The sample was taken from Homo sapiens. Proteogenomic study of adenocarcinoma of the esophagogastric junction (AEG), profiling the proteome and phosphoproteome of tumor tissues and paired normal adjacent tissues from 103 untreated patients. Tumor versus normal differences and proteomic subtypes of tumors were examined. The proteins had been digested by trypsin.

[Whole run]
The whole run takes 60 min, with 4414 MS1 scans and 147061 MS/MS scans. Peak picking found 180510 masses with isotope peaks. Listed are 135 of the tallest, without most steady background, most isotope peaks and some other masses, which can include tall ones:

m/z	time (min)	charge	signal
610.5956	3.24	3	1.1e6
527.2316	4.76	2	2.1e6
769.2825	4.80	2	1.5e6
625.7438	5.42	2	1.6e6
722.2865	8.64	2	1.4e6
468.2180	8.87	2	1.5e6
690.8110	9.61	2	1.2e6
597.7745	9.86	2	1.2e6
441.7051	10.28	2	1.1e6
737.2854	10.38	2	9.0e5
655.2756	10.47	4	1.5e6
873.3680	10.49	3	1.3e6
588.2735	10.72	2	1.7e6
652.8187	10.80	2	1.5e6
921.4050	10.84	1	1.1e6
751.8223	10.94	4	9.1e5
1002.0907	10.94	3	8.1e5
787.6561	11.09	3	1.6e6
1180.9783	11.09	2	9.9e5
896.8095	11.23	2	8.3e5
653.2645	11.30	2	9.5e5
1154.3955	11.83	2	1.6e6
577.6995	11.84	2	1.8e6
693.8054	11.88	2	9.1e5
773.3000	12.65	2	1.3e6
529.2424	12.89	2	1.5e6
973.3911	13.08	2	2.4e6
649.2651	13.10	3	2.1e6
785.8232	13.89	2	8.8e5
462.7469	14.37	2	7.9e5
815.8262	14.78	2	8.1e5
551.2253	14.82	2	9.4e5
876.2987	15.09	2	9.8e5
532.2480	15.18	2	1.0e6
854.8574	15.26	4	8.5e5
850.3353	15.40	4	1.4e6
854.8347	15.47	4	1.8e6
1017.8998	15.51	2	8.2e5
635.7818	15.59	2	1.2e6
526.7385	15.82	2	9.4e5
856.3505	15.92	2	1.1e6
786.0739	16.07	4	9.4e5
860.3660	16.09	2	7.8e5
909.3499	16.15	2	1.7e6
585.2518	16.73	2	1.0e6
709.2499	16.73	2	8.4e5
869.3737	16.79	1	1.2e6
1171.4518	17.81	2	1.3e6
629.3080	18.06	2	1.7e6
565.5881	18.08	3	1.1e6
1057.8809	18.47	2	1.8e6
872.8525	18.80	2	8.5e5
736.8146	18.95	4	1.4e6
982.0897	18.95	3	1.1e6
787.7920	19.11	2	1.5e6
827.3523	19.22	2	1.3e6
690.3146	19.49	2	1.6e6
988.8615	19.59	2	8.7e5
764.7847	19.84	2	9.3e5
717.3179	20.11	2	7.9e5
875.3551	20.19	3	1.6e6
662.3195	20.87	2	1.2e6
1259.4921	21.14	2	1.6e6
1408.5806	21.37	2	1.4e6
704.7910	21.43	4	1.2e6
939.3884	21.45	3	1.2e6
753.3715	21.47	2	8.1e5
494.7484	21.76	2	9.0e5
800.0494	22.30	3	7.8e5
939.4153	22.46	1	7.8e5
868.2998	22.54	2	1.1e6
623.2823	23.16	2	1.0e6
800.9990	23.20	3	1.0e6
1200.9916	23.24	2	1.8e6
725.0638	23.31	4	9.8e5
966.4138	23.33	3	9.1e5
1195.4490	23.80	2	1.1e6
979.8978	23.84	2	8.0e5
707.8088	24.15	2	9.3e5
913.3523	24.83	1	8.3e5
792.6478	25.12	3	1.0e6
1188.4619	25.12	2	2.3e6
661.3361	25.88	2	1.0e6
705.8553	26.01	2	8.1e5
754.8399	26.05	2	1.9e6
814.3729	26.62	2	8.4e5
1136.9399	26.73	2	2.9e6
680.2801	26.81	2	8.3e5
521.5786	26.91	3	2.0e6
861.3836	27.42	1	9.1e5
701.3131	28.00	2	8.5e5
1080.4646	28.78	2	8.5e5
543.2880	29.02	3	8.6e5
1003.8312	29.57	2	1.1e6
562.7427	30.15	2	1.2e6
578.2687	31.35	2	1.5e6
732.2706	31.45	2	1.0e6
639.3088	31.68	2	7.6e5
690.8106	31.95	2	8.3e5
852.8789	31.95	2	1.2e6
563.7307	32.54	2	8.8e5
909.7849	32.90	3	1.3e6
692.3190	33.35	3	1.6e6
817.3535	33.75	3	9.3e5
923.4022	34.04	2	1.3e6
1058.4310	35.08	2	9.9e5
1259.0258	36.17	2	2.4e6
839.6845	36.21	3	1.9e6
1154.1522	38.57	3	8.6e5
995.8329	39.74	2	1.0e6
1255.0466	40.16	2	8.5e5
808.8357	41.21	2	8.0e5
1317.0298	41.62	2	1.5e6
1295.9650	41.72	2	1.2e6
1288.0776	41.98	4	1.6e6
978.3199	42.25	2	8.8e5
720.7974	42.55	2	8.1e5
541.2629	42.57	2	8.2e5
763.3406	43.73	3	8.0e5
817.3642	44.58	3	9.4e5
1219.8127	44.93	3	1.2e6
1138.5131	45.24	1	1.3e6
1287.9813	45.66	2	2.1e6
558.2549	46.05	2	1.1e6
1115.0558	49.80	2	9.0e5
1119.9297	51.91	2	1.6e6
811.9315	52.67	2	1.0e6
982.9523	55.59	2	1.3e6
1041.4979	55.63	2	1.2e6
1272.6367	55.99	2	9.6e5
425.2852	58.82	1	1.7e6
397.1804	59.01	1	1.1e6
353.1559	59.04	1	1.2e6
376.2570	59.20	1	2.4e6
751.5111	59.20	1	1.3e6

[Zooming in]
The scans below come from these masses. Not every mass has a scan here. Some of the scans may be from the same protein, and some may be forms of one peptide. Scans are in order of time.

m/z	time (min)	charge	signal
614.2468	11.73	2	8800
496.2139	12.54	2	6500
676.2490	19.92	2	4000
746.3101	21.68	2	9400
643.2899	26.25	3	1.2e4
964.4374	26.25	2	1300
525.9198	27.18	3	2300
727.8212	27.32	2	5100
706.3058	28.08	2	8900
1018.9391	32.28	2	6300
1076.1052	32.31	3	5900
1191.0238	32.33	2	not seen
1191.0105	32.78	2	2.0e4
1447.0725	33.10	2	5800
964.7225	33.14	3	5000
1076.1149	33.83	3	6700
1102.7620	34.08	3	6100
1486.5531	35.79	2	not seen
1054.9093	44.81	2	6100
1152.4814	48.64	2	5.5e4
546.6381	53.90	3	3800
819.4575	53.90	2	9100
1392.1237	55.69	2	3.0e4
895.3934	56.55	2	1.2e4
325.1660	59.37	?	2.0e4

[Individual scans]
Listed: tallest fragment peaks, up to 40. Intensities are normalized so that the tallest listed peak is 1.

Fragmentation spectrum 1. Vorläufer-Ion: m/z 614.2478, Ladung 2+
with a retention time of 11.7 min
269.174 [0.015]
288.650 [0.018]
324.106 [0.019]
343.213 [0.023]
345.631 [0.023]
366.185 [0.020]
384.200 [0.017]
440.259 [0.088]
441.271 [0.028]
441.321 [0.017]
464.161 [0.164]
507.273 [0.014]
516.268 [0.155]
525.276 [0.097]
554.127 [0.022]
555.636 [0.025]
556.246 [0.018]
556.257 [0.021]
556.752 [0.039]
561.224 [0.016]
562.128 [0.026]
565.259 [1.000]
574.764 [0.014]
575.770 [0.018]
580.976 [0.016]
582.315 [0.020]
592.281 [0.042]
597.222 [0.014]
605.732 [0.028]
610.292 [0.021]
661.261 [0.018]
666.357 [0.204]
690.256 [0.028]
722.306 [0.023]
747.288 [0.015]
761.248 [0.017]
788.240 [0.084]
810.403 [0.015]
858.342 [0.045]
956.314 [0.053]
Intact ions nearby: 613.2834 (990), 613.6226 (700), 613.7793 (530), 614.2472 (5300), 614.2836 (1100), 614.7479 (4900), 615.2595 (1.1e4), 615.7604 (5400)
Ions assigned:
- 343.213: y3
- 440.259: y4
- 666.357: y6
- 324.106: b2
- 788.240: b6
- 956.314: b8
- 464.161: b4-H3PO4
- 561.224: b5-H3PO4
- 690.256: b6-H3PO4
- 345.631: b6-H3PO4^2+
- 858.342: b8-H3PO4
- 565.259: precursor-H3PO4^2+
- 605.732: precursor-NH3^2+
Top candidate: RS[+79.9663]AS[+79.9663]PEPAPR
Est. probability: 0.99

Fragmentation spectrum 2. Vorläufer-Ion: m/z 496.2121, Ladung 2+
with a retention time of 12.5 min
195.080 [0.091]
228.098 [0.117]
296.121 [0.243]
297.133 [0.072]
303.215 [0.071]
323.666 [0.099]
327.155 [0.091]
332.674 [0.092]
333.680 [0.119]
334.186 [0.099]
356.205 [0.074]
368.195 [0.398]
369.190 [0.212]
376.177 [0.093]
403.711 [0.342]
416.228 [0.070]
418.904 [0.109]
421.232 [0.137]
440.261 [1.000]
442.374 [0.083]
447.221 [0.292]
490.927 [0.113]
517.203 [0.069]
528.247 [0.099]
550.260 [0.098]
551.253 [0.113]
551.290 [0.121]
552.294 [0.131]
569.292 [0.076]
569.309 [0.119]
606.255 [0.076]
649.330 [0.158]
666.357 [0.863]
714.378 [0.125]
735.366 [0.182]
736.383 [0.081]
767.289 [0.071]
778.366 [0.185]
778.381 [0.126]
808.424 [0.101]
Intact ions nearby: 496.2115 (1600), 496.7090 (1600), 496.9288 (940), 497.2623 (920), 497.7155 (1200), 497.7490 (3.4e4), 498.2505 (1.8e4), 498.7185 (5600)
Ions assigned:
- 440.261: y4
- 569.309: y5
- 666.357: y6
- 333.680: y6^2+
- 551.290: y5-H2O
- 649.330: y6-NH3
- 735.366: y7-H3PO4
- 368.195: y7-H3PO4^2+
- 403.711: y8-H3PO4^2+
- 228.098: b3-H3PO4
- 551.253: b6-H3PO4
- 447.221: precursor-H3PO4^2+
Top candidate: SAS[+79.9663]PEPAPR
Est. probability: 0.98

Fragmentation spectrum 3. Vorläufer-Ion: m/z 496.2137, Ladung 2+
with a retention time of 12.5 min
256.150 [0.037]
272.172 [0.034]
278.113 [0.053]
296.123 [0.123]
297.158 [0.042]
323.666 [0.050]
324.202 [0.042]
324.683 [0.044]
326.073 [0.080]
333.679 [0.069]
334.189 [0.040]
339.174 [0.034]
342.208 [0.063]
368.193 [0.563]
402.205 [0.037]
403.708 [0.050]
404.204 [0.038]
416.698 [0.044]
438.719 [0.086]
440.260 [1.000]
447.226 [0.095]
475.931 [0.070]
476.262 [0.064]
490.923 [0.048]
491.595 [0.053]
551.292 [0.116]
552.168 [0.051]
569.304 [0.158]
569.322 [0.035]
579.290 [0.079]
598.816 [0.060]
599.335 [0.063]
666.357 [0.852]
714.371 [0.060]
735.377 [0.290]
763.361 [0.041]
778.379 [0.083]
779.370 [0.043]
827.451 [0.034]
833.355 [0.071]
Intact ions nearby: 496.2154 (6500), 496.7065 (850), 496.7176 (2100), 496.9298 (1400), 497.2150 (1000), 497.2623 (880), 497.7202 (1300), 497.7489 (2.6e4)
Same precursor as scan 2 and at about the same time. Recurring here: that scan's y4, y5, y6 and y6^2+.
Ions assigned:
- 272.172: y2
- 440.260: y4
- 569.304: y5
- 666.357: y6
- 333.679: y6^2+
- 833.355: y7
- 326.073: b3
- 552.168: b5
- 551.292: y5-H2O
- 735.377: y7-H3PO4
- 368.193: y7-H3PO4^2+
- 403.708: y8-H3PO4^2+
- 447.226: precursor-H3PO4^2+
Top candidate: SAS[+79.9663]PEPAPR
Est. probability: 0.99

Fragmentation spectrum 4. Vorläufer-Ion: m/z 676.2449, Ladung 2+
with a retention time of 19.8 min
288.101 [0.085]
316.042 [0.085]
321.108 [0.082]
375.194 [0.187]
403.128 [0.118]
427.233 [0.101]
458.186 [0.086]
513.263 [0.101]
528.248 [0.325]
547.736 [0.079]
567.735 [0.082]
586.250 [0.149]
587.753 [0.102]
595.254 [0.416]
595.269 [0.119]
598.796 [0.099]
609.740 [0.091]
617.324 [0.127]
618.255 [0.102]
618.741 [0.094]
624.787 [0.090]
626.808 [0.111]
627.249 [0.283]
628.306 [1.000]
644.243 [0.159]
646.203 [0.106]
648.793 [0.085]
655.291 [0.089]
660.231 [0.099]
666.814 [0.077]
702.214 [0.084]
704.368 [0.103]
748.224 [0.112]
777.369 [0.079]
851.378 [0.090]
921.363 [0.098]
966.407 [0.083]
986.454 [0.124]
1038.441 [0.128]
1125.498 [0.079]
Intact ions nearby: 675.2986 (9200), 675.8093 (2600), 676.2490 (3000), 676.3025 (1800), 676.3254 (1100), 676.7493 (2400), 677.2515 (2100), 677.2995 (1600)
Ions assigned:
- 375.194: y3
- 617.324: y5
- 704.368: y6
- 851.378: y7
- 966.407: y8
- 288.101: b3-H3PO4
- 403.128: b4-H3PO4
- 627.249: precursor-H3PO4^2+
- 644.243: precursor-CH4SO^2+
Top candidate: M[+15.9949]S[+79.9663]ADM[+15.9949]SEIEAR
Est. probability: 0.99

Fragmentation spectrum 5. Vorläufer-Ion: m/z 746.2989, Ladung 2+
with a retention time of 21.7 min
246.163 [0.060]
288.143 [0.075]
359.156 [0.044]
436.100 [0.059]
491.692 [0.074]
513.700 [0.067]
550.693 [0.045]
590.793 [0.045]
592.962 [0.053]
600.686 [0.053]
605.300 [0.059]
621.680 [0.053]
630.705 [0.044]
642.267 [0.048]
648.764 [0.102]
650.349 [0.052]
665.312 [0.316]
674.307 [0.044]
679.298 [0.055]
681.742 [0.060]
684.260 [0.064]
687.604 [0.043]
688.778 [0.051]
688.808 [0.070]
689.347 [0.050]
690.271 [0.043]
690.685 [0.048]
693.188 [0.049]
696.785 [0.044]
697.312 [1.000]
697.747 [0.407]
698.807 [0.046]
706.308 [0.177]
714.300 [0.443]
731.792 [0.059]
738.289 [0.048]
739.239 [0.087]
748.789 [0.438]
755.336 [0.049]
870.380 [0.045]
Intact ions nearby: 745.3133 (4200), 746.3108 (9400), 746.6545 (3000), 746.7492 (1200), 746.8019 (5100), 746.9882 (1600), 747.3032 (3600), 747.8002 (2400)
Ions assigned:
- 288.143: b2
- 690.271: b6-H2O
- 550.693: b9-NH3^2+
- 697.312: precursor-H3PO4^2+
- 714.300: precursor-CH4SO^2+
Top candidate: RMSADM[+15.9949]S[+79.9663]EIEAR
Est. probability: 0.30
Could also be: RMS[+79.9663]ADM[+15.9949]SEIEAR (confidence 0.20); RM[+15.9949]S[+79.9663]ADMSEIEAR (confidence 0.10)
Localization is not certain.

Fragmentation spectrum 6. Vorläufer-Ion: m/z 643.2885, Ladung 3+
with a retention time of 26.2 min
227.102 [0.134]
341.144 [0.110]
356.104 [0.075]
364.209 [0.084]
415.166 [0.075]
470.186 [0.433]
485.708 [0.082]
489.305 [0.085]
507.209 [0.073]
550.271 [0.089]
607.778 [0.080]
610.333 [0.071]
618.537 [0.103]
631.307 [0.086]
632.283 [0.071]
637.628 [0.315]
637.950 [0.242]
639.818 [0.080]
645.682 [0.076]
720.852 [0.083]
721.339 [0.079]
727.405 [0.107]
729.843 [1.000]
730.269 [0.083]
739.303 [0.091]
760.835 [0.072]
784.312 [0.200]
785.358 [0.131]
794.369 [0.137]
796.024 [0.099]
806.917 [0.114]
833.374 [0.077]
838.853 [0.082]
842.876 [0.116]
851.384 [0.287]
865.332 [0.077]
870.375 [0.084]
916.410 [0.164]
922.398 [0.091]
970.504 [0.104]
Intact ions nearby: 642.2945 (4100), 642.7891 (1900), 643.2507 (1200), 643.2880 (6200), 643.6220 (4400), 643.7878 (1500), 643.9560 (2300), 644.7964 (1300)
Ions assigned:
- 489.305: y4
- 727.405: y6
- 364.209: y6^2+
- 970.504: y8
- 550.271: y9^2+
- 607.778: y10^2+
- 729.843: y12^2+
- 794.369: y13^2+
- 851.384: y14^2+
- 227.102: b2
- 341.144: b3
- 470.186: b4
- 784.312: b13^2+
- 720.852: y12-H2O^2+
- 721.339: y12-NH3^2+
- 785.358: y13-H2O^2+
- 842.876: y14-NH3^2+
- 637.628: precursor-NH3^3+
Top candidate: PENEPFDEDQHTQITK
Est. probability: 0.99

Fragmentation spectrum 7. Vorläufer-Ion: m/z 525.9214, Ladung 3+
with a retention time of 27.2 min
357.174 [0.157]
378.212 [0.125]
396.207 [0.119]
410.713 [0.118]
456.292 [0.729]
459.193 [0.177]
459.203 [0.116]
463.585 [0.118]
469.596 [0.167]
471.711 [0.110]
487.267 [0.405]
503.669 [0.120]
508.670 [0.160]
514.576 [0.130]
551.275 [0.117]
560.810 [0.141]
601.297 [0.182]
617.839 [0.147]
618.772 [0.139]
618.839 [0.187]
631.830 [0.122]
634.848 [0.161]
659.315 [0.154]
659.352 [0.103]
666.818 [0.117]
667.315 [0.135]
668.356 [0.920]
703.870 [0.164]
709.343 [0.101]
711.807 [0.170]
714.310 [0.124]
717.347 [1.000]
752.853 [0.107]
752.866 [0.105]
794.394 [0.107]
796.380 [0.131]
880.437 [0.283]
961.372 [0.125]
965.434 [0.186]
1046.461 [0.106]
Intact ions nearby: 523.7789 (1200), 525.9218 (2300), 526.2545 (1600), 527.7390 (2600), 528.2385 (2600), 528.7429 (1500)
Ions assigned: -
Top candidate: unknown

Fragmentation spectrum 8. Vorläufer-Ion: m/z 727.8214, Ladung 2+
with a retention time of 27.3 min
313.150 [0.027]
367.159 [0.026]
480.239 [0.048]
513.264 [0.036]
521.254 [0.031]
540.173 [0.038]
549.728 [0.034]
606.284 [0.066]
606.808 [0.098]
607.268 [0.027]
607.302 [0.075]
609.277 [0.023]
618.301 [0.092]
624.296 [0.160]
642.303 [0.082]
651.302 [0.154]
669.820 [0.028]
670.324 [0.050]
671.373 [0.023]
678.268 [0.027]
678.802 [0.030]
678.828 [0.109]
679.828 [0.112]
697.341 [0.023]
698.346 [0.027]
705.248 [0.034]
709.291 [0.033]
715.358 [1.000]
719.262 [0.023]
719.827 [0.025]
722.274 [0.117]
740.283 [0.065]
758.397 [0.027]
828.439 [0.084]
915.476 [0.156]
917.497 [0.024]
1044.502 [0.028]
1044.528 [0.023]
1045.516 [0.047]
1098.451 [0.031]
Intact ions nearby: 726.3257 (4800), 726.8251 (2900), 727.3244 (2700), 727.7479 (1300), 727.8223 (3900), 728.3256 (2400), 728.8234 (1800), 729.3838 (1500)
Ions assigned:
- 521.254: y5
- 618.301: y6
- 715.358: y7
- 828.439: y8
- 915.476: y9
- 1044.528: y10
- 540.173: b5
- 740.283: b7
- 697.341: y7-H2O
- 698.346: y7-NH3
- 606.808: y12-H3PO4^2+
- 313.150: b4-H3PO4
- 642.303: b7-H3PO4
- 722.274: b7-H2O
- 678.828: precursor-H3PO4^2+
Top candidate: GSS[+79.9663]VESLPPTSEGK
Est. probability: 0.95
Could also be: GS[+79.9663]SVESLPPTSEGK (confidence 0.05)
Localization is not certain.

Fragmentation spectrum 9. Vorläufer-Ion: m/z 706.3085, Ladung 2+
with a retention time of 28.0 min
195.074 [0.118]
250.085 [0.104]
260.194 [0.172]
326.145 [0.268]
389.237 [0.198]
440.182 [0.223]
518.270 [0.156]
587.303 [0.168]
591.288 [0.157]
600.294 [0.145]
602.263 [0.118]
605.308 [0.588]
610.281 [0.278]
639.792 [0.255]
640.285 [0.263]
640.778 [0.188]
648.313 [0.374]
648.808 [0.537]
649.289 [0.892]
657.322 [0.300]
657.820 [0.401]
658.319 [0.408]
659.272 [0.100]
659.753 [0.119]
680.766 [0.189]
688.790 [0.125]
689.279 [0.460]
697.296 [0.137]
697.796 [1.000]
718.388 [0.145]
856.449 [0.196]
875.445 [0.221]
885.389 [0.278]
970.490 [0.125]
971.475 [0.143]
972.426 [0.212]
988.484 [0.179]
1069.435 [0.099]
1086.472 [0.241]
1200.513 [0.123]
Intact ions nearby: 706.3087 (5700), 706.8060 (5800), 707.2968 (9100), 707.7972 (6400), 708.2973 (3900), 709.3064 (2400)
Ions assigned:
- 260.194: y2
- 389.237: y3
- 518.270: y4
- 605.308: y5
- 718.388: y6
- 885.389: y7
- 972.426: y8
- 1086.472: y9
- 1200.513: y10
- 649.289: y11^2+
- 326.145: b3
- 440.182: b4
- 587.303: y5-H2O
- 988.484: y9-H3PO4
- 1069.435: y9-NH3
- 600.294: y11-H3PO4^2+
- 640.285: y11-H2O^2+
- 640.778: y11-NH3^2+
- 195.074: b2-NH3
- 657.322: precursor-H3PO4^2+
- 697.296: precursor-H2O^2+
- 697.796: precursor-NH3^2+
- 657.820: precursor-H3PO4^2+ iso1
- 658.319: precursor-H3PO4^2+ iso2
Top candidate: NPNNSS[+79.9663]LSEEIK
Est. probability: 0.90
Could also be: NPNNS[+79.9663]SLSEEIK (confidence 0.10)
Localization is not certain.

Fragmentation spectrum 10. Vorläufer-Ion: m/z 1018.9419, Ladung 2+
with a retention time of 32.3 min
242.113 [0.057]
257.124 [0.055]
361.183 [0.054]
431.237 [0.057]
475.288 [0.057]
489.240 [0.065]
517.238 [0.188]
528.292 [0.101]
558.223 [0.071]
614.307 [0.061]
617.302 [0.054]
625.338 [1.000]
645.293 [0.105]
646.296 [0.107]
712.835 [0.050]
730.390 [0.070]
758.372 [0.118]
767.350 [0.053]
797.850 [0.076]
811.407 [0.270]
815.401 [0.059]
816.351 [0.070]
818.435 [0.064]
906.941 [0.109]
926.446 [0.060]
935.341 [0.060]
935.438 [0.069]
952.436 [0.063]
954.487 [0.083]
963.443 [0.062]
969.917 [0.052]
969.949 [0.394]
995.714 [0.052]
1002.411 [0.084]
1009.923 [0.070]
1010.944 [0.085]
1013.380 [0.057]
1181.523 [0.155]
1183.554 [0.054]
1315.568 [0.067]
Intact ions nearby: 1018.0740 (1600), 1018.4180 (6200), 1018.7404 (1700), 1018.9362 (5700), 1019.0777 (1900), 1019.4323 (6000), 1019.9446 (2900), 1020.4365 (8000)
Ions assigned:
- 431.237: y3
- 528.292: y4
- 625.338: y5
- 811.407: y7
- 926.446: y8
- 242.113: b3
- 517.238: b5
- 645.293: b6
- 758.372: b7
- 815.401: b8
- 1181.523: y11-H3PO4
- 816.351: y14-NH3^2+
- 489.240: a5
- 617.302: a6
- 730.390: a7
- 969.949: precursor-H3PO4^2+
- 1009.923: precursor-H2O^2+
- 257.124: internal QQ
Top candidate: PSGFQQIGS[+79.9663]EDGEPPQQR
Est. probability: 0.99

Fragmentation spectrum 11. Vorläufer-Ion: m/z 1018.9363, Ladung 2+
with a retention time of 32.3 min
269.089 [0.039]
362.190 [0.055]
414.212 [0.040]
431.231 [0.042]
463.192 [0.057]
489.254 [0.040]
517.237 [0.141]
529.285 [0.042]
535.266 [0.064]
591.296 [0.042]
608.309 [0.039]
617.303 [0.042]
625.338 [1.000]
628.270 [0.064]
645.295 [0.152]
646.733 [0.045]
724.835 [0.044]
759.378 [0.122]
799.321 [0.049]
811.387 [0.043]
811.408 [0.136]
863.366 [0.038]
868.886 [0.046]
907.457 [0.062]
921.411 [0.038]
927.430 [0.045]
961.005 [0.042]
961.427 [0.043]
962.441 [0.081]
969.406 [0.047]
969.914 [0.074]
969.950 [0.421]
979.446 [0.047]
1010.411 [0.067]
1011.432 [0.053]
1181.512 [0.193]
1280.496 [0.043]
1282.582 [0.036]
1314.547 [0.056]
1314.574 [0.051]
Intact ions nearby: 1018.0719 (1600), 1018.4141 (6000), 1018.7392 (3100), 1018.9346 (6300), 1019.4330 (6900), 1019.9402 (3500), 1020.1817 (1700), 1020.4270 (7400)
The same precursor as scan 10 and at about the same time. Recurring here: scan 10's b5, b6, y3, y5 and y7.
Ions assigned:
- 431.231: y3
- 625.338: y5
- 811.408: y7
- 517.237: b5
- 645.295: b6
- 414.212: y3-NH3
- 608.309: y5-NH3
- 1181.512: y11-H3PO4
- 921.411: y17-H3PO4^2+
- 628.270: b6-NH3
- 1314.547: b13-H3PO4
- 617.303: a6
- 969.950: precursor-H3PO4^2+
- 1010.411: precursor-NH3^2+
Top candidate: PSGFQQIGS[+79.9663]EDGEPPQQR
Est. probability: 0.90

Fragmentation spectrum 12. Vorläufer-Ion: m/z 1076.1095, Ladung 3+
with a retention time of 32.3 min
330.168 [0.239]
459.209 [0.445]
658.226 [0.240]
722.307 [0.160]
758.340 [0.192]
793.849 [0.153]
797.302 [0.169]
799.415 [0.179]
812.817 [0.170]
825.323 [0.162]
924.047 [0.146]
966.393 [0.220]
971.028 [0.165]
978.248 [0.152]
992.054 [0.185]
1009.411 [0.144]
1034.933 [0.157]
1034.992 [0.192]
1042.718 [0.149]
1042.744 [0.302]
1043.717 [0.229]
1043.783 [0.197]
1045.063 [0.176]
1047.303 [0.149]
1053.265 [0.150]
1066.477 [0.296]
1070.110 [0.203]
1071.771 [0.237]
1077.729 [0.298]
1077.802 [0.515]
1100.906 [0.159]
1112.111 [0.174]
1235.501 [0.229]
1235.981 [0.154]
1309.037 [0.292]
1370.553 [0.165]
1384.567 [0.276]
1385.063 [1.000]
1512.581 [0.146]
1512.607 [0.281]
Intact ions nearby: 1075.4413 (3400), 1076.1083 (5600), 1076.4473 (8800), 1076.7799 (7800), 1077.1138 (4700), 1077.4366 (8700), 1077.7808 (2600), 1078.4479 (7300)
Ions assigned:
- 722.307: y12^2+
- 812.817: y13^2+
- 1235.501: y22^2+
- 1384.567: y25^2+
- 1009.411: y27^3+
- 330.168: b3
- 459.209: b4
- 966.393: b9-NH3
- 1070.110: precursor-H2O^3+
Top candidate: TVEEPSNPEASSSTSVT[+79.9663]PDVSDNEPDHYR
Est. probability: 0.40
Could also be: TVEEPSNPEASSSTSVTPDVS[+79.9663]DNEPDHYR (confidence 0.05)
Localization is not certain.

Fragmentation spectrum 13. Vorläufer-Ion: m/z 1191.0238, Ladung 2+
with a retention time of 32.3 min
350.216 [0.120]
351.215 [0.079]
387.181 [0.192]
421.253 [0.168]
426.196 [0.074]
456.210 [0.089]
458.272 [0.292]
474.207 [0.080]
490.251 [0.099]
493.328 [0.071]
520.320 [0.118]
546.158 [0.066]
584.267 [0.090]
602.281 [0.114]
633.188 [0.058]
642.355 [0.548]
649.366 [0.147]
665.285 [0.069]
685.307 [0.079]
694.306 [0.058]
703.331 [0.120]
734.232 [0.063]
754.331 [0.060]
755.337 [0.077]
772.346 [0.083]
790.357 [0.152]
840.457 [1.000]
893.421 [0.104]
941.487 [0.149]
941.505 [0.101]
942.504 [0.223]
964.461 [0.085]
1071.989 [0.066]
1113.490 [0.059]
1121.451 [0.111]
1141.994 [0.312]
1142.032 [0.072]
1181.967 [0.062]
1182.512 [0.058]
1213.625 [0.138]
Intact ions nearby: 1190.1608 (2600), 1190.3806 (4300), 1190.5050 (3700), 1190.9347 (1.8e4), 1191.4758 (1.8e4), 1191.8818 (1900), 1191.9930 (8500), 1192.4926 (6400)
Ions assigned:
- 458.272: y4
- 642.355: y6
- 840.457: y8
- 941.505: y9
- 602.281: b6
- 703.331: b7
- 790.357: b8
- 456.210: b5-H2O
- 584.267: b6-H2O
- 685.307: b7-H2O
- 772.346: b8-H2O
- 1142.032: precursor-H3PO4^2+
- 1182.512: precursor-NH3^2+
Top candidate: ASLDSQTSPDS[+79.9663]PSSTPTPSPVSR
Est. probability: 0.45
Could also be: ASLDSQTSPDSPS[+79.9663]STPTPSPVSR (confidence 0.20); ASLDSQTSPDSPSS[+79.9663]TPTPSPVSR (confidence 0.15)
Localization is not certain.

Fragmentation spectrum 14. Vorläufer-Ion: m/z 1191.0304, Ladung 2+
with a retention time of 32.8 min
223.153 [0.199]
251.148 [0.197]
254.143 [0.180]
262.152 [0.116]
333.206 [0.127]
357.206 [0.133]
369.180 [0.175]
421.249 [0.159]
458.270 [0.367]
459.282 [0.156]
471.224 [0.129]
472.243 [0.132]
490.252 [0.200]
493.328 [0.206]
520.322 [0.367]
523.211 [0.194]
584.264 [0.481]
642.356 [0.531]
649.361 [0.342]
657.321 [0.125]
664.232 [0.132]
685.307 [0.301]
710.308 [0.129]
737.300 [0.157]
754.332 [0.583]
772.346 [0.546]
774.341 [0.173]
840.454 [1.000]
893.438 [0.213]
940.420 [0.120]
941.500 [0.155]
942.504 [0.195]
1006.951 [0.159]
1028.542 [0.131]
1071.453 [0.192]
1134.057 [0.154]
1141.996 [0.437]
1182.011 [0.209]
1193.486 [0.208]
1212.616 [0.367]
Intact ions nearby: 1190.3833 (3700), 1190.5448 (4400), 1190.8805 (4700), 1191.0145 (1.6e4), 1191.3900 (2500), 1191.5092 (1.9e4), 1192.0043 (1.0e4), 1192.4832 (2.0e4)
Ions assigned:
- 262.152: y2
- 458.270: y4
- 642.356: y6
- 840.454: y8
- 941.500: y9
- 1028.542: y10
- 1212.616: y12
- 369.180: b4-H2O
- 584.264: b6-H2O
- 685.307: b7-H2O
- 772.346: b8-H3PO4
- 1071.453: b11-H3PO4
- 1182.011: precursor-H2O^2+
Top candidate: ASLDSQTS[+79.9663]PDSPSSTPTPSPVSR
Est. probability: 0.35
Could also be: AS[+79.9663]LDSQTSPDSPSSTPTPSPVSR (confidence 0.20); ASLDSQTSPDS[+79.9663]PSSTPTPSPVSR (confidence 0.15); ASLDS[+79.9663]QTSPDSPSSTPTPSPVSR (confidence 0.10)
Localization is not certain.

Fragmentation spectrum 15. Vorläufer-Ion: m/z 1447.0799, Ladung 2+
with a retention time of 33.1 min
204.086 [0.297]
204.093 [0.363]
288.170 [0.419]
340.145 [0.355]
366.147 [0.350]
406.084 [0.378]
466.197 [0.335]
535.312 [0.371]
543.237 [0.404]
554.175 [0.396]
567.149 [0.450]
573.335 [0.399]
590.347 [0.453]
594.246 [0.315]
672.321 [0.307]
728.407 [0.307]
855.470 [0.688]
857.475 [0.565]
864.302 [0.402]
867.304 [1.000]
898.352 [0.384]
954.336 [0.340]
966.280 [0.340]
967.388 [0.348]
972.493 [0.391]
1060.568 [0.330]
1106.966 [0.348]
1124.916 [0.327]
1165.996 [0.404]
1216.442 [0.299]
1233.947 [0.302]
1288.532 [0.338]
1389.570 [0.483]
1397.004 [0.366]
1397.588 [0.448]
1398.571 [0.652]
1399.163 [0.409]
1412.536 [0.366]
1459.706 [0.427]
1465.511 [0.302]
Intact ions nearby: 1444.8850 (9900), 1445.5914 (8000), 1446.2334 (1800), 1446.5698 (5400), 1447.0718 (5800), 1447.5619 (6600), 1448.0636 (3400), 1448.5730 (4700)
Ions assigned:
- 590.347: y5
- 855.470: y7
- 573.335: y5-NH3
- 867.304: b8-H3PO4
- 1397.588: precursor-H3PO4^2+
Top candidate: YS[+79.9663]DTTDSDPENEPFDEDQHTQITK selected as M+1
Est. probability: 0.25
Could also be: YSDTTDS[+79.9663]DPENEPFDEDQHTQITK selected as M+1 (confidence 0.25); YSDT[+79.9663]TDSDPENEPFDEDQHTQITK selected as M+1 (confidence 0.05)
Localization is not certain.

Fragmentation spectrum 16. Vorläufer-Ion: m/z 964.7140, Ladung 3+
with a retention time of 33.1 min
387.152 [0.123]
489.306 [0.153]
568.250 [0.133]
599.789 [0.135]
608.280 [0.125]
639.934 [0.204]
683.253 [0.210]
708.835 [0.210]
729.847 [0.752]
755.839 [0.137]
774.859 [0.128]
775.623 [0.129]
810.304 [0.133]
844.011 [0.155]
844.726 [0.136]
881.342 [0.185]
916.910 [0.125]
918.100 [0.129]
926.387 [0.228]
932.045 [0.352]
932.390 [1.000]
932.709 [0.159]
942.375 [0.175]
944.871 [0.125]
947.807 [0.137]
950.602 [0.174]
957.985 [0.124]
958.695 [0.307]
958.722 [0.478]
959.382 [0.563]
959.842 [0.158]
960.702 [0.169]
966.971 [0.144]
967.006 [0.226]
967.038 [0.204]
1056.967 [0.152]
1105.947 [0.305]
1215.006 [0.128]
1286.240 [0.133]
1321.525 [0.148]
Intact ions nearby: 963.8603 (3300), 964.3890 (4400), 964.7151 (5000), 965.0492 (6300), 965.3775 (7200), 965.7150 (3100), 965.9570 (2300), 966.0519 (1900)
Ions assigned:
- 489.306: y4
- 729.847: y12^2+
- 1321.525: y22^2+
- 683.253: b6
- 1215.006: y21-H3PO4^2+
- 932.045: precursor-H3PO4^3+
- 958.722: precursor-H2O^3+
Top candidate: YSDTTDS[+79.9663]DPENEPFDEDQHTQITK
Est. probability: 0.45
Could also be: YSDTT[+79.9663]DSDPENEPFDEDQHTQITK (confidence 0.05)
Localization is not certain.

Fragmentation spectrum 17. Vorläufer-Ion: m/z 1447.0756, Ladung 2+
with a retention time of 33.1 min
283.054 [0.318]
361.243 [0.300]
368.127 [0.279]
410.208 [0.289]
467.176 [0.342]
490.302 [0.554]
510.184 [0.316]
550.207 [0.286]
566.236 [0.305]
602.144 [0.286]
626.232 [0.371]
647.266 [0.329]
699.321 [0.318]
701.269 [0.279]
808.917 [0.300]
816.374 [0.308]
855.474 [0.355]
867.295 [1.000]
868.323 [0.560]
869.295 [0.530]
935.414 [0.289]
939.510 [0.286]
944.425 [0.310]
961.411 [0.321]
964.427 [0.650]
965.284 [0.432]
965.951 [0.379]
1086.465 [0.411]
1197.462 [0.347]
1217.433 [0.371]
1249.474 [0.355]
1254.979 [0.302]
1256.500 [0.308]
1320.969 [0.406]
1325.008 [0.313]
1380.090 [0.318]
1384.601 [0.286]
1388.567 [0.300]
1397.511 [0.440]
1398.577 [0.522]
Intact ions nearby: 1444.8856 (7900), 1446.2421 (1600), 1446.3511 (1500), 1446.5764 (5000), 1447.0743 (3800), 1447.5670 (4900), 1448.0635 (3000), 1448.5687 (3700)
Ions assigned:
- 361.243: y3
- 855.474: y7
- 964.427: y16^2+
- 467.176: b4
- 965.284: b8
- 550.207: b5-H2O
- 867.295: b8-H3PO4
Top candidate: YSDTTDS[+79.9663]DPENEPFDEDQHTQITK selected as M+1
Est. probability: 0.30
Could also be: YSDTT[+79.9663]DSDPENEPFDEDQHTQITK selected as M+1 (confidence 0.20); YS[+79.9663]DTTDSDPENEPFDEDQHTQITK selected as M+1 (confidence 0.05)
Localization is not certain.

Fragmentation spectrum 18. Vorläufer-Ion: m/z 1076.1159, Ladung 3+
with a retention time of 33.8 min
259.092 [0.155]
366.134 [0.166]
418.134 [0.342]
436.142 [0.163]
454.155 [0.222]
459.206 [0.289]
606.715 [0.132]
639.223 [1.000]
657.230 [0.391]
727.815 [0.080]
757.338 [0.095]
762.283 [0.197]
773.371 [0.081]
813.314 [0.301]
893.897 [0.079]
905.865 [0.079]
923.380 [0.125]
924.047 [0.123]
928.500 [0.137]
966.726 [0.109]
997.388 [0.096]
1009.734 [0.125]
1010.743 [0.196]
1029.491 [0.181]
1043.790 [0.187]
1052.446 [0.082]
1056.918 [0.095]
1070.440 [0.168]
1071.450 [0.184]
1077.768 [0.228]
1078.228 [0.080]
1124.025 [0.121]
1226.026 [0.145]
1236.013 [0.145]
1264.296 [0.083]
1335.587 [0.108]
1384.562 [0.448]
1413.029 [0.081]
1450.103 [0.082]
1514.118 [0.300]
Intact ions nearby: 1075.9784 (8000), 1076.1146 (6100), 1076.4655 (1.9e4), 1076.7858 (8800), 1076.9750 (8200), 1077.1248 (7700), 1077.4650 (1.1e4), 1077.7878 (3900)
Ions assigned:
- 606.715: y9^2+
- 762.283: y12^2+
- 905.865: y15^2+
- 1384.562: y25^2+
- 459.206: b4
- 757.338: b7
- 1335.587: y25-H3PO4^2+
- 1070.440: precursor-NH3^3+
Top candidate: TVEEPSNPEASSSTSVTPDVS[+79.9663]DNEPDHYR
Est. probability: 0.30
Could also be: TVEEPSNPEASSSTSVTPDVSDNEPDHY[+79.9663]R (confidence 0.25)
Localization is not certain.

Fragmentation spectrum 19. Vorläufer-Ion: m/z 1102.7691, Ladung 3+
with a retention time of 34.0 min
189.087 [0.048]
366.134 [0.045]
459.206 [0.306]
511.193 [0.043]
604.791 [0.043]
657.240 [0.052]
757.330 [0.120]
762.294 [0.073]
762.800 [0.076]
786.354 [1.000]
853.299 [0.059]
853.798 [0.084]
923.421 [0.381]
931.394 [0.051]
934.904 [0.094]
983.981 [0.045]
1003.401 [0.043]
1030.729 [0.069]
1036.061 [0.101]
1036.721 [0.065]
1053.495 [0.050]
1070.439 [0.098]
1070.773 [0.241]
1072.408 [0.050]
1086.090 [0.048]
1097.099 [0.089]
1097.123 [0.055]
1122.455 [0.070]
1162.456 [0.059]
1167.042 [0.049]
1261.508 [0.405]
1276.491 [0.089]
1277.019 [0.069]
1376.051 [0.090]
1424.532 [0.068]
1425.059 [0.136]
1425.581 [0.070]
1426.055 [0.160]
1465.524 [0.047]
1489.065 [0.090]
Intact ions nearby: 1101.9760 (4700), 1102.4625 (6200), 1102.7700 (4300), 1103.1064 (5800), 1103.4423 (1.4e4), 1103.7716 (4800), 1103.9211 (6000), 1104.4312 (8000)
Ions assigned:
- 762.294: y12^2+
- 1162.456: y20^2+
- 1376.051: y24^2+
- 1424.532: y25^2+
- 1489.065: y26^2+
- 1036.061: y27^3+
- 459.206: b4
- 757.330: b7
- 1425.581: y12-H3PO4
- 1097.099: precursor-NH3^3+
- 762.800: y12^2+ iso1
Top candidate: TVEEPSNPEASSSTSVT[+79.9663]PDVS[+79.9663]DNEPDHYR
Est. probability: 0.15
Could also be: TVEEPSNPEASSSTS[+79.9663]VTPDVS[+79.9663]DNEPDHYR (confidence 0.05); TVEEPS[+79.9663]NPEASSSTSVTPDVS[+79.9663]DNEPDHYR (confidence 0.05); TVEEPSNPEAS[+79.9663]SSTSVTPDVS[+79.9663]DNEPDHYR (confidence 0.05)
Localization is not certain.

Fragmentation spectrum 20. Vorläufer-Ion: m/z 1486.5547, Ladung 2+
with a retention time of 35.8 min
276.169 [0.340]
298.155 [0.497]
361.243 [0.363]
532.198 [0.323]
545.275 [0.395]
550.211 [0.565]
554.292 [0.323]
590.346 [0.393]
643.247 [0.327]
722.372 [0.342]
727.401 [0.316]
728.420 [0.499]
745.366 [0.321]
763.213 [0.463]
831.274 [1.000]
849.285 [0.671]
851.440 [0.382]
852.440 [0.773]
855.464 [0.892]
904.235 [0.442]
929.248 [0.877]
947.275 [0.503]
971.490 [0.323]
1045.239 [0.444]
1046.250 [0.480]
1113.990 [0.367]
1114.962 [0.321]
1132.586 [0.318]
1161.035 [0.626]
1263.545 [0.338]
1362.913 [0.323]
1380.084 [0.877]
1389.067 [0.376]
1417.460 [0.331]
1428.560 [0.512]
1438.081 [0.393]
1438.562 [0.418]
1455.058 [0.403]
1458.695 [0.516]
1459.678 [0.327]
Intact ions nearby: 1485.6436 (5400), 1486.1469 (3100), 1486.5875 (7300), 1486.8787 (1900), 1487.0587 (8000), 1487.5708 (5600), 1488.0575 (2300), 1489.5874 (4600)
Ions assigned:
- 361.243: y3
- 590.346: y5
- 727.401: y6
- 855.464: y7
- 1458.695: y12
- 763.213: b6
- 1045.239: b8
- 550.211: b5-H3PO4
- 1046.250: b8 iso1
Top candidate: YS[+79.9663]DTTDS[+79.9663]DPENEPFDEDQHTQITK
Est. probability: 0.35
Could also be: YSDTT[+79.9663]DS[+79.9663]DPENEPFDEDQHTQITK (confidence 0.25); YSDT[+79.9663]TDS[+79.9663]DPENEPFDEDQHTQITK (confidence 0.10); Y[+79.9663]SDTTDS[+79.9663]DPENEPFDEDQHTQITK (confidence 0.05)
Localization is not certain.

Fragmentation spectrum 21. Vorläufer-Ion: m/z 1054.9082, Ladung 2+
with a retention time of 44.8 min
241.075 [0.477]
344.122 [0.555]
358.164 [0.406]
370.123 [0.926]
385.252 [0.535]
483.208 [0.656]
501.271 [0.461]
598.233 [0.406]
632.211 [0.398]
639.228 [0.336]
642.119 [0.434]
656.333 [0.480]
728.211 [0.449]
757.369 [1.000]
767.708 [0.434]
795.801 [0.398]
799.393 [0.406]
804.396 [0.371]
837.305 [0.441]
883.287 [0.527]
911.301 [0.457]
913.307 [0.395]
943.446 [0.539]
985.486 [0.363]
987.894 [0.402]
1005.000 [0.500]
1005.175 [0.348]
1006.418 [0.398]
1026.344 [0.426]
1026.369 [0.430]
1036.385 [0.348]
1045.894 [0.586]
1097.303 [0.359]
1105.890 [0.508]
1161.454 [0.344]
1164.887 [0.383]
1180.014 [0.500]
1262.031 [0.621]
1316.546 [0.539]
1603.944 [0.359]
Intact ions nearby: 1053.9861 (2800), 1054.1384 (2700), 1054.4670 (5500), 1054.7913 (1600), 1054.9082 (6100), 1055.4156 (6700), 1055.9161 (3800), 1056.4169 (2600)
Ions assigned: -
Top candidate: none found

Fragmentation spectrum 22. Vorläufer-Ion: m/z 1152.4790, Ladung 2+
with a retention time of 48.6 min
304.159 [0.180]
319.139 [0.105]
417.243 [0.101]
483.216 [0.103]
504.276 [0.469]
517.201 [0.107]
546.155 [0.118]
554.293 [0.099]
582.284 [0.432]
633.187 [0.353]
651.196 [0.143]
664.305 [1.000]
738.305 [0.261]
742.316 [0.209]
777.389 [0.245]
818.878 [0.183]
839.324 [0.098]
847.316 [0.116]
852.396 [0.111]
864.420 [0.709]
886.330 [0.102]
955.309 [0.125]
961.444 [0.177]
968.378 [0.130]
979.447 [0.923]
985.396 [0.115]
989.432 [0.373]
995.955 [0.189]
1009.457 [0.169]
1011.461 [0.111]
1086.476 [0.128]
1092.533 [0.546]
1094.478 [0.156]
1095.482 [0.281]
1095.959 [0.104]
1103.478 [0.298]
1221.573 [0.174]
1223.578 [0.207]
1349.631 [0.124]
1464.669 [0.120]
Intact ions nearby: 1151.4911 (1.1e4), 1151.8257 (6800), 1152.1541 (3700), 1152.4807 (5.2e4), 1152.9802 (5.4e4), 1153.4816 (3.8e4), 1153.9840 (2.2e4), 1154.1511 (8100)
Ions assigned:
- 304.159: y2
- 417.243: y3
- 504.276: y4
- 664.305: y5
- 777.389: y6
- 864.420: y7
- 979.447: y8
- 1092.533: y9
- 1221.573: y10
- 1349.631: y11
- 1464.669: y12
- 961.444: y8-H2O
- 989.432: y17-H3PO4^2+
- 582.284: b6-H3PO4
- 742.316: b7-H3PO4
- 985.396: b9-H3PO4
- 1103.478: precursor-H3PO4^2+
- 517.201: internal LC[+57.0215]DQ
Top candidate: VENGS[+79.9663]LC[+57.0215]DQEIDSIC[+57.0215]SIER
Est. probability: 0.99

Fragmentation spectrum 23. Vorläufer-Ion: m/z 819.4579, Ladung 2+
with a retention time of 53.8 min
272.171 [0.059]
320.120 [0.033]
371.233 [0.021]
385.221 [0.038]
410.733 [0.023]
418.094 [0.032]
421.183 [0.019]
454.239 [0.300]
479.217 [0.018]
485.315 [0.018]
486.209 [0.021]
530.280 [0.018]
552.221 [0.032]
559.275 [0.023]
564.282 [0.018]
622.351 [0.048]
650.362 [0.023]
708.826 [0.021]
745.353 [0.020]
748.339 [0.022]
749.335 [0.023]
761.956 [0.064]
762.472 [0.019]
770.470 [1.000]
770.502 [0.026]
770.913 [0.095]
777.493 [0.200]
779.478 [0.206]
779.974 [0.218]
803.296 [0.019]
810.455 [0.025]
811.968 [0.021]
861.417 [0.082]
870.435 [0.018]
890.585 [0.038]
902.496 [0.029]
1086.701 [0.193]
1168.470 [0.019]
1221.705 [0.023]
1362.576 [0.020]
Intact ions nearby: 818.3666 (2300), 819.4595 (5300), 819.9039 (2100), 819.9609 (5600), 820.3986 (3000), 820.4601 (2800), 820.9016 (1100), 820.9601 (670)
Ions assigned:
- 272.171: y2
- 371.233: y3
- 777.493: y7
- 890.585: y8
- 1086.701: y10
- 385.221: b3
- 552.221: b4
- 748.339: b6
- 861.417: b7
- 454.239: b4-H3PO4
- 650.362: b6-H3PO4
- 770.470: precursor-H3PO4^2+
- 810.455: precursor-H2O^2+
Top candidate: RVES[+79.9663]PVLPPVLVPR
Est. probability: 0.90

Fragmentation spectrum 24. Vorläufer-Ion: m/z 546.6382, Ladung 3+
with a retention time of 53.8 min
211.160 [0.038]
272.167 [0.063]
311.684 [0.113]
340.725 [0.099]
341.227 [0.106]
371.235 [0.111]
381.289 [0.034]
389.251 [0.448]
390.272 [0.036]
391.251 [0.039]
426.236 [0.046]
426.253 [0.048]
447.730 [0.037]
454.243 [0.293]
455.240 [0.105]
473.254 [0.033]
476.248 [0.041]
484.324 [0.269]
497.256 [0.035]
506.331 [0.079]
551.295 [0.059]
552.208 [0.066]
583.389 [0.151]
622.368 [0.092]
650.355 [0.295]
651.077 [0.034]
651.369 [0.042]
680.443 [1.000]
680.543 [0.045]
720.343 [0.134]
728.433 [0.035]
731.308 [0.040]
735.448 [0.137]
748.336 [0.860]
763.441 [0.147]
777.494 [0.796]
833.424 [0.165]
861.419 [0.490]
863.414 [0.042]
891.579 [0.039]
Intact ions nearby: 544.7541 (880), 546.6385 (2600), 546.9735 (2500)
The same neutral mass as scan 23, at another charge and at about the same time. The peaks in common include scan 23's b6, b7, y2, y3 and y7.
Ions assigned:
- 272.167: y2
- 371.235: y3
- 484.324: y4
- 583.389: y5
- 680.443: y6
- 340.725: y6^2+
- 777.494: y7
- 389.251: y7^2+
- 748.336: b6
- 861.419: b7
- 454.243: b4-H3PO4
- 551.295: b5-H3PO4
- 650.355: b6-H3PO4
- 731.308: b6-NH3
- 763.441: b7-H3PO4
- 720.343: a6
- 833.424: a7
- 506.331: internal PPVLV
Top candidate: RVES[+79.9663]PVLPPVLVPR
Est. probability: 0.99

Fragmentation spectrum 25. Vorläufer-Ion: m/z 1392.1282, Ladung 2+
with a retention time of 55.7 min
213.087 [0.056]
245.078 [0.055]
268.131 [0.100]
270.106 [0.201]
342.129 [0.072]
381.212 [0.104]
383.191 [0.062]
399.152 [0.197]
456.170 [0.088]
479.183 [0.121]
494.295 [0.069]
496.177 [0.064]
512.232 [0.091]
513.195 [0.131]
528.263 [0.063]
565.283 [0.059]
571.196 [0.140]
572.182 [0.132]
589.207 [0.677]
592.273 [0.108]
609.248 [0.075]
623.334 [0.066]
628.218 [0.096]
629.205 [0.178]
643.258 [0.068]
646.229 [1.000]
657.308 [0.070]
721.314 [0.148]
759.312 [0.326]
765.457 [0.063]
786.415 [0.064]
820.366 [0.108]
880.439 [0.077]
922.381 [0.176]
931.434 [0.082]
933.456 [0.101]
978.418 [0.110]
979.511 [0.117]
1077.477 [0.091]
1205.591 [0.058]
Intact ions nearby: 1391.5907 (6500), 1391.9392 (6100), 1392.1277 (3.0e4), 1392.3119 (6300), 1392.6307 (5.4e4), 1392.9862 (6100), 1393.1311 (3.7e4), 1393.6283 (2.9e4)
Ions assigned:
- 589.207: y5
- 646.229: y6
- 759.312: y7
- 922.381: y8
- 479.183: b4
- 592.273: b5
- 721.314: b6
- 978.418: b8
- 1077.477: b9
- 1205.591: b10
- 931.434: b16^2+
- 571.196: y5-H2O
- 572.182: y5-NH3
- 628.218: y6-H2O
- 629.205: y6-NH3
- 268.131: b3-H3PO4
- 381.212: b4-H3PO4
- 494.295: b5-H3PO4
- 623.334: b6-H3PO4
- 880.439: b8-H3PO4
- 979.511: b9-H3PO4
- 213.087: internal PD
- 245.078: internal DE
- 270.106: internal GPD
- 342.129: internal PDE
- 383.191: internal LGPD
- 399.152: internal GPDE
- 456.170: internal PDEN
- 528.263: internal PSTEL
- 657.308: internal PSTELE
Top candidate: T[+79.9663]PSLLEQEVKPSTELEYLGPDEND
Est. probability: 0.65
Could also be: TPS[+79.9663]LLEQEVKPSTELEYLGPDEND (confidence 0.25)
Localization is not certain.

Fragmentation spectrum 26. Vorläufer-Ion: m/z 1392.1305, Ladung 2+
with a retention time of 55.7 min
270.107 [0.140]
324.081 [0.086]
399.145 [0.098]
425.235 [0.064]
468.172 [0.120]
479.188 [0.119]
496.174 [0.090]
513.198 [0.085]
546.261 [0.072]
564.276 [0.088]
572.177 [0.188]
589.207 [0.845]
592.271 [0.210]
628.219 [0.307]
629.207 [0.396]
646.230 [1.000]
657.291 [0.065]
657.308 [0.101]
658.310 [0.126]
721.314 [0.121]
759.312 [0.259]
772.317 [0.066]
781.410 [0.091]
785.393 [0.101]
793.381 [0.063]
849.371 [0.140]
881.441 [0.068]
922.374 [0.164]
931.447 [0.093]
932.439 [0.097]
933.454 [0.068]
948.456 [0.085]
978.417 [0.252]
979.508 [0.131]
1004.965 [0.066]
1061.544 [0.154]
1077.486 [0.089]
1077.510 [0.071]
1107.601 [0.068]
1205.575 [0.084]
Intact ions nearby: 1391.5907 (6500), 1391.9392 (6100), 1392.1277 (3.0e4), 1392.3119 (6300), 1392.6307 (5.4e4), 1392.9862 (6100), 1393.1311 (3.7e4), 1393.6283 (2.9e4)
Ions assigned:
- 589.207: y5
- 646.230: y6
- 759.312: y7
- 922.374: y8
- 479.188: b4
- 592.271: b5
- 721.314: b6
- 849.371: b7
- 978.417: b8
- 1077.486: b9
- 1205.575: b10
- 931.447: b16^2+
- 572.177: y5-NH3
- 628.219: y6-H2O
- 629.207: y6-NH3
- 979.508: b9-H3PO4
- 1107.601: b10-H3PO4
- 564.276: a5
- 270.107: internal GPD
- 657.308: internal PSTELE
Top candidate: T[+79.9663]PSLLEQEVKPSTELEYLGPDEND
Est. probability: 0.70
Could also be: TPS[+79.9663]LLEQEVKPSTELEYLGPDEND (confidence 0.20)
Localization is not certain.

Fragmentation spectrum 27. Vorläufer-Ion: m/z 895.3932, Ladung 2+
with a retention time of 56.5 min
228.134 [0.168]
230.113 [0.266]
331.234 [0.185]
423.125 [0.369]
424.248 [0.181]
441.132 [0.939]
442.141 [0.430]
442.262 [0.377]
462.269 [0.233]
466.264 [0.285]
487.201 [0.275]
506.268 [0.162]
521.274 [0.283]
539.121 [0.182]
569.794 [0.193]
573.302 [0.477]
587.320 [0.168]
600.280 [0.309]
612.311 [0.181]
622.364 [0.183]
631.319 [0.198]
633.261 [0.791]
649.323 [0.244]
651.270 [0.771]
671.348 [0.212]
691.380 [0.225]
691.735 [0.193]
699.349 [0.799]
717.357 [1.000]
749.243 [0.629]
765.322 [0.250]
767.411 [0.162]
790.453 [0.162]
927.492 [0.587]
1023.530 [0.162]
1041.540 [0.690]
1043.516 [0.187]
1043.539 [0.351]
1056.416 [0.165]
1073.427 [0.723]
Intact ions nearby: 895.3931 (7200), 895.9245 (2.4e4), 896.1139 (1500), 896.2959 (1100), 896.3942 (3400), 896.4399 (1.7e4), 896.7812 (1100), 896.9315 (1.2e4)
Ions assigned:
- 539.121: y4
- 749.243: y6
- 1073.427: y9
- 442.262: b4
- 573.302: b5
- 717.357: b7
- 927.492: b9
- 1041.540: b10
- 441.132: y4-H3PO4
- 651.270: y6-H3PO4
- 765.322: y7-H3PO4
- 1056.416: y9-NH3
- 424.248: b4-H2O
- 612.311: b6-H2O
- 699.349: b7-H2O
- 1023.530: b10-H2O
- 228.134: internal LN
- 230.113: internal TQ
Top candidate: VLTQMGSPLNPIS[+79.9663]S[+79.9663]VS
Est. probability: 0.75
Could also be: VLTQMGSPLNPISS[+79.9663]VS[+79.9663] (confidence 0.10); VLTQMGSPLNPIS[+79.9663]SVS[+79.9663] (confidence 0.05)
Localization is not certain.

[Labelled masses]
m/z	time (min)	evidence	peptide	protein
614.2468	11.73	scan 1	RS[+79.9663]AS[+79.9663]PEPAPR	ARHGEF15
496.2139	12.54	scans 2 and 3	SAS[+79.9663]PEPAPR	ARHGEF15
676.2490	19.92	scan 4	M[+15.9949]S[+79.9663]ADM[+15.9949]SEIEAR	MAP3K7
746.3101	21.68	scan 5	RMSADM[+15.9949]S[+79.9663]EIEAR (only a guess)	MAP3K7, if the peptide is right
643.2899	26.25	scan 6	PENEPFDEDQHTQITK	PTEN
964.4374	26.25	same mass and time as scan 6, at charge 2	PENEPFDEDQHTQITK	PTEN
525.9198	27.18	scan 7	unknown	-
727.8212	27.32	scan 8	GSS[+79.9663]VESLPPTSEGK (site uncertain)	MAP3K7
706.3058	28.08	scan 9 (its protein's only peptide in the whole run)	NPNNSS[+79.9663]LSEEIK (site uncertain)	FERRY3 (rests on one peptide)
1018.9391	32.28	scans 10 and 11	PSGFQQIGS[+79.9663]EDGEPPQQR	SLC2A4
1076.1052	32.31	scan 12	TVEEPSNPEASSSTSVT[+79.9663]PDVSDNEPDHYR (only a guess)	PTEN, if the peptide is right
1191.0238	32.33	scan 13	ASLDSQTSPDS[+79.9663]PSSTPTPSPVSR (site uncertain)	ARHGEF15
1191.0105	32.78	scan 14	ASLDSQTS[+79.9663]PDSPSSTPTPSPVSR (site uncertain)	ARHGEF15
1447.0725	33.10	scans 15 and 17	YSDTTDS[+79.9663]DPENEPFDEDQHTQITK selected as M+1 (only a guess)	PTEN, if the peptide is right
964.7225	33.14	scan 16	YSDTTDS[+79.9663]DPENEPFDEDQHTQITK (only a guess)	PTEN, if the peptide is right
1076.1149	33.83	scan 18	TVEEPSNPEASSSTSVTPDVS[+79.9663]DNEPDHYR (only a guess)	PTEN, if the peptide is right
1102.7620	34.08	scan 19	TVEEPSNPEASSSTSVT[+79.9663]PDVS[+79.9663]DNEPDHYR (only a guess)	PTEN, if the peptide is right
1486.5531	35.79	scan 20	YS[+79.9663]DTTDS[+79.9663]DPENEPFDEDQHTQITK (site uncertain)	PTEN
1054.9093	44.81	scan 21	unknown	-
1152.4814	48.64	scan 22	VENGS[+79.9663]LC[+57.0215]DQEIDSIC[+57.0215]SIER	PTEN
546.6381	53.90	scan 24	RVES[+79.9663]PVLPPVLVPR	SMAD5 (or a close relative)
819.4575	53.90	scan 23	RVES[+79.9663]PVLPPVLVPR	SMAD5 (or a close relative)
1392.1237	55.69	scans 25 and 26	T[+79.9663]PSLLEQEVKPSTELEYLGPDEND (site uncertain)	SLC2A4
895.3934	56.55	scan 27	VLTQMGSPLNPIS[+79.9663]S[+79.9663]VS (site uncertain)	SMAD5
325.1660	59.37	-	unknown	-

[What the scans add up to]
- Scans 1, 2, 3, 13 and 14: 3 peptides of Rho guanine nucleotide exchange factor 15 (ARHGEF15, O94989). These scans cover residues 83-115 of its 841 residues.
- Scans 4 and 8: 2 peptides of Mitogen-activated protein kinase kinase kinase 7 (MAP3K7, O43318). These scans cover residues 373-386 and 388-398 of its 606 residues. Scan 5 may belong here too.
- Scans 6, 20 and 22: 3 peptides of Phosphatidylinositol 3,4,5-trisphosphate 3-phosphatase and dual-specificity protein phosphatase PTEN (PTEN, P60484). These scans cover residues 290-308 and 379-402 of its 403 residues. Scans 12, 15, 16, 17, 18 and 19 may belong here too.
- Scans 10, 11, 25 and 26: 2 peptides of Solute carrier family 2, facilitated glucose transporter member 4 (SLC2A4, P14672). These scans cover residues 2-19 and 486-509 of its 509 residues.
- Scans 23, 24 and 27: 2 peptides of Mothers against decapentaplegic homolog 5 (SMAD5, Q99717). These scans cover residues 130-143 and 450-465 of its 465 residues. 1 of the peptides could also come from a close relative.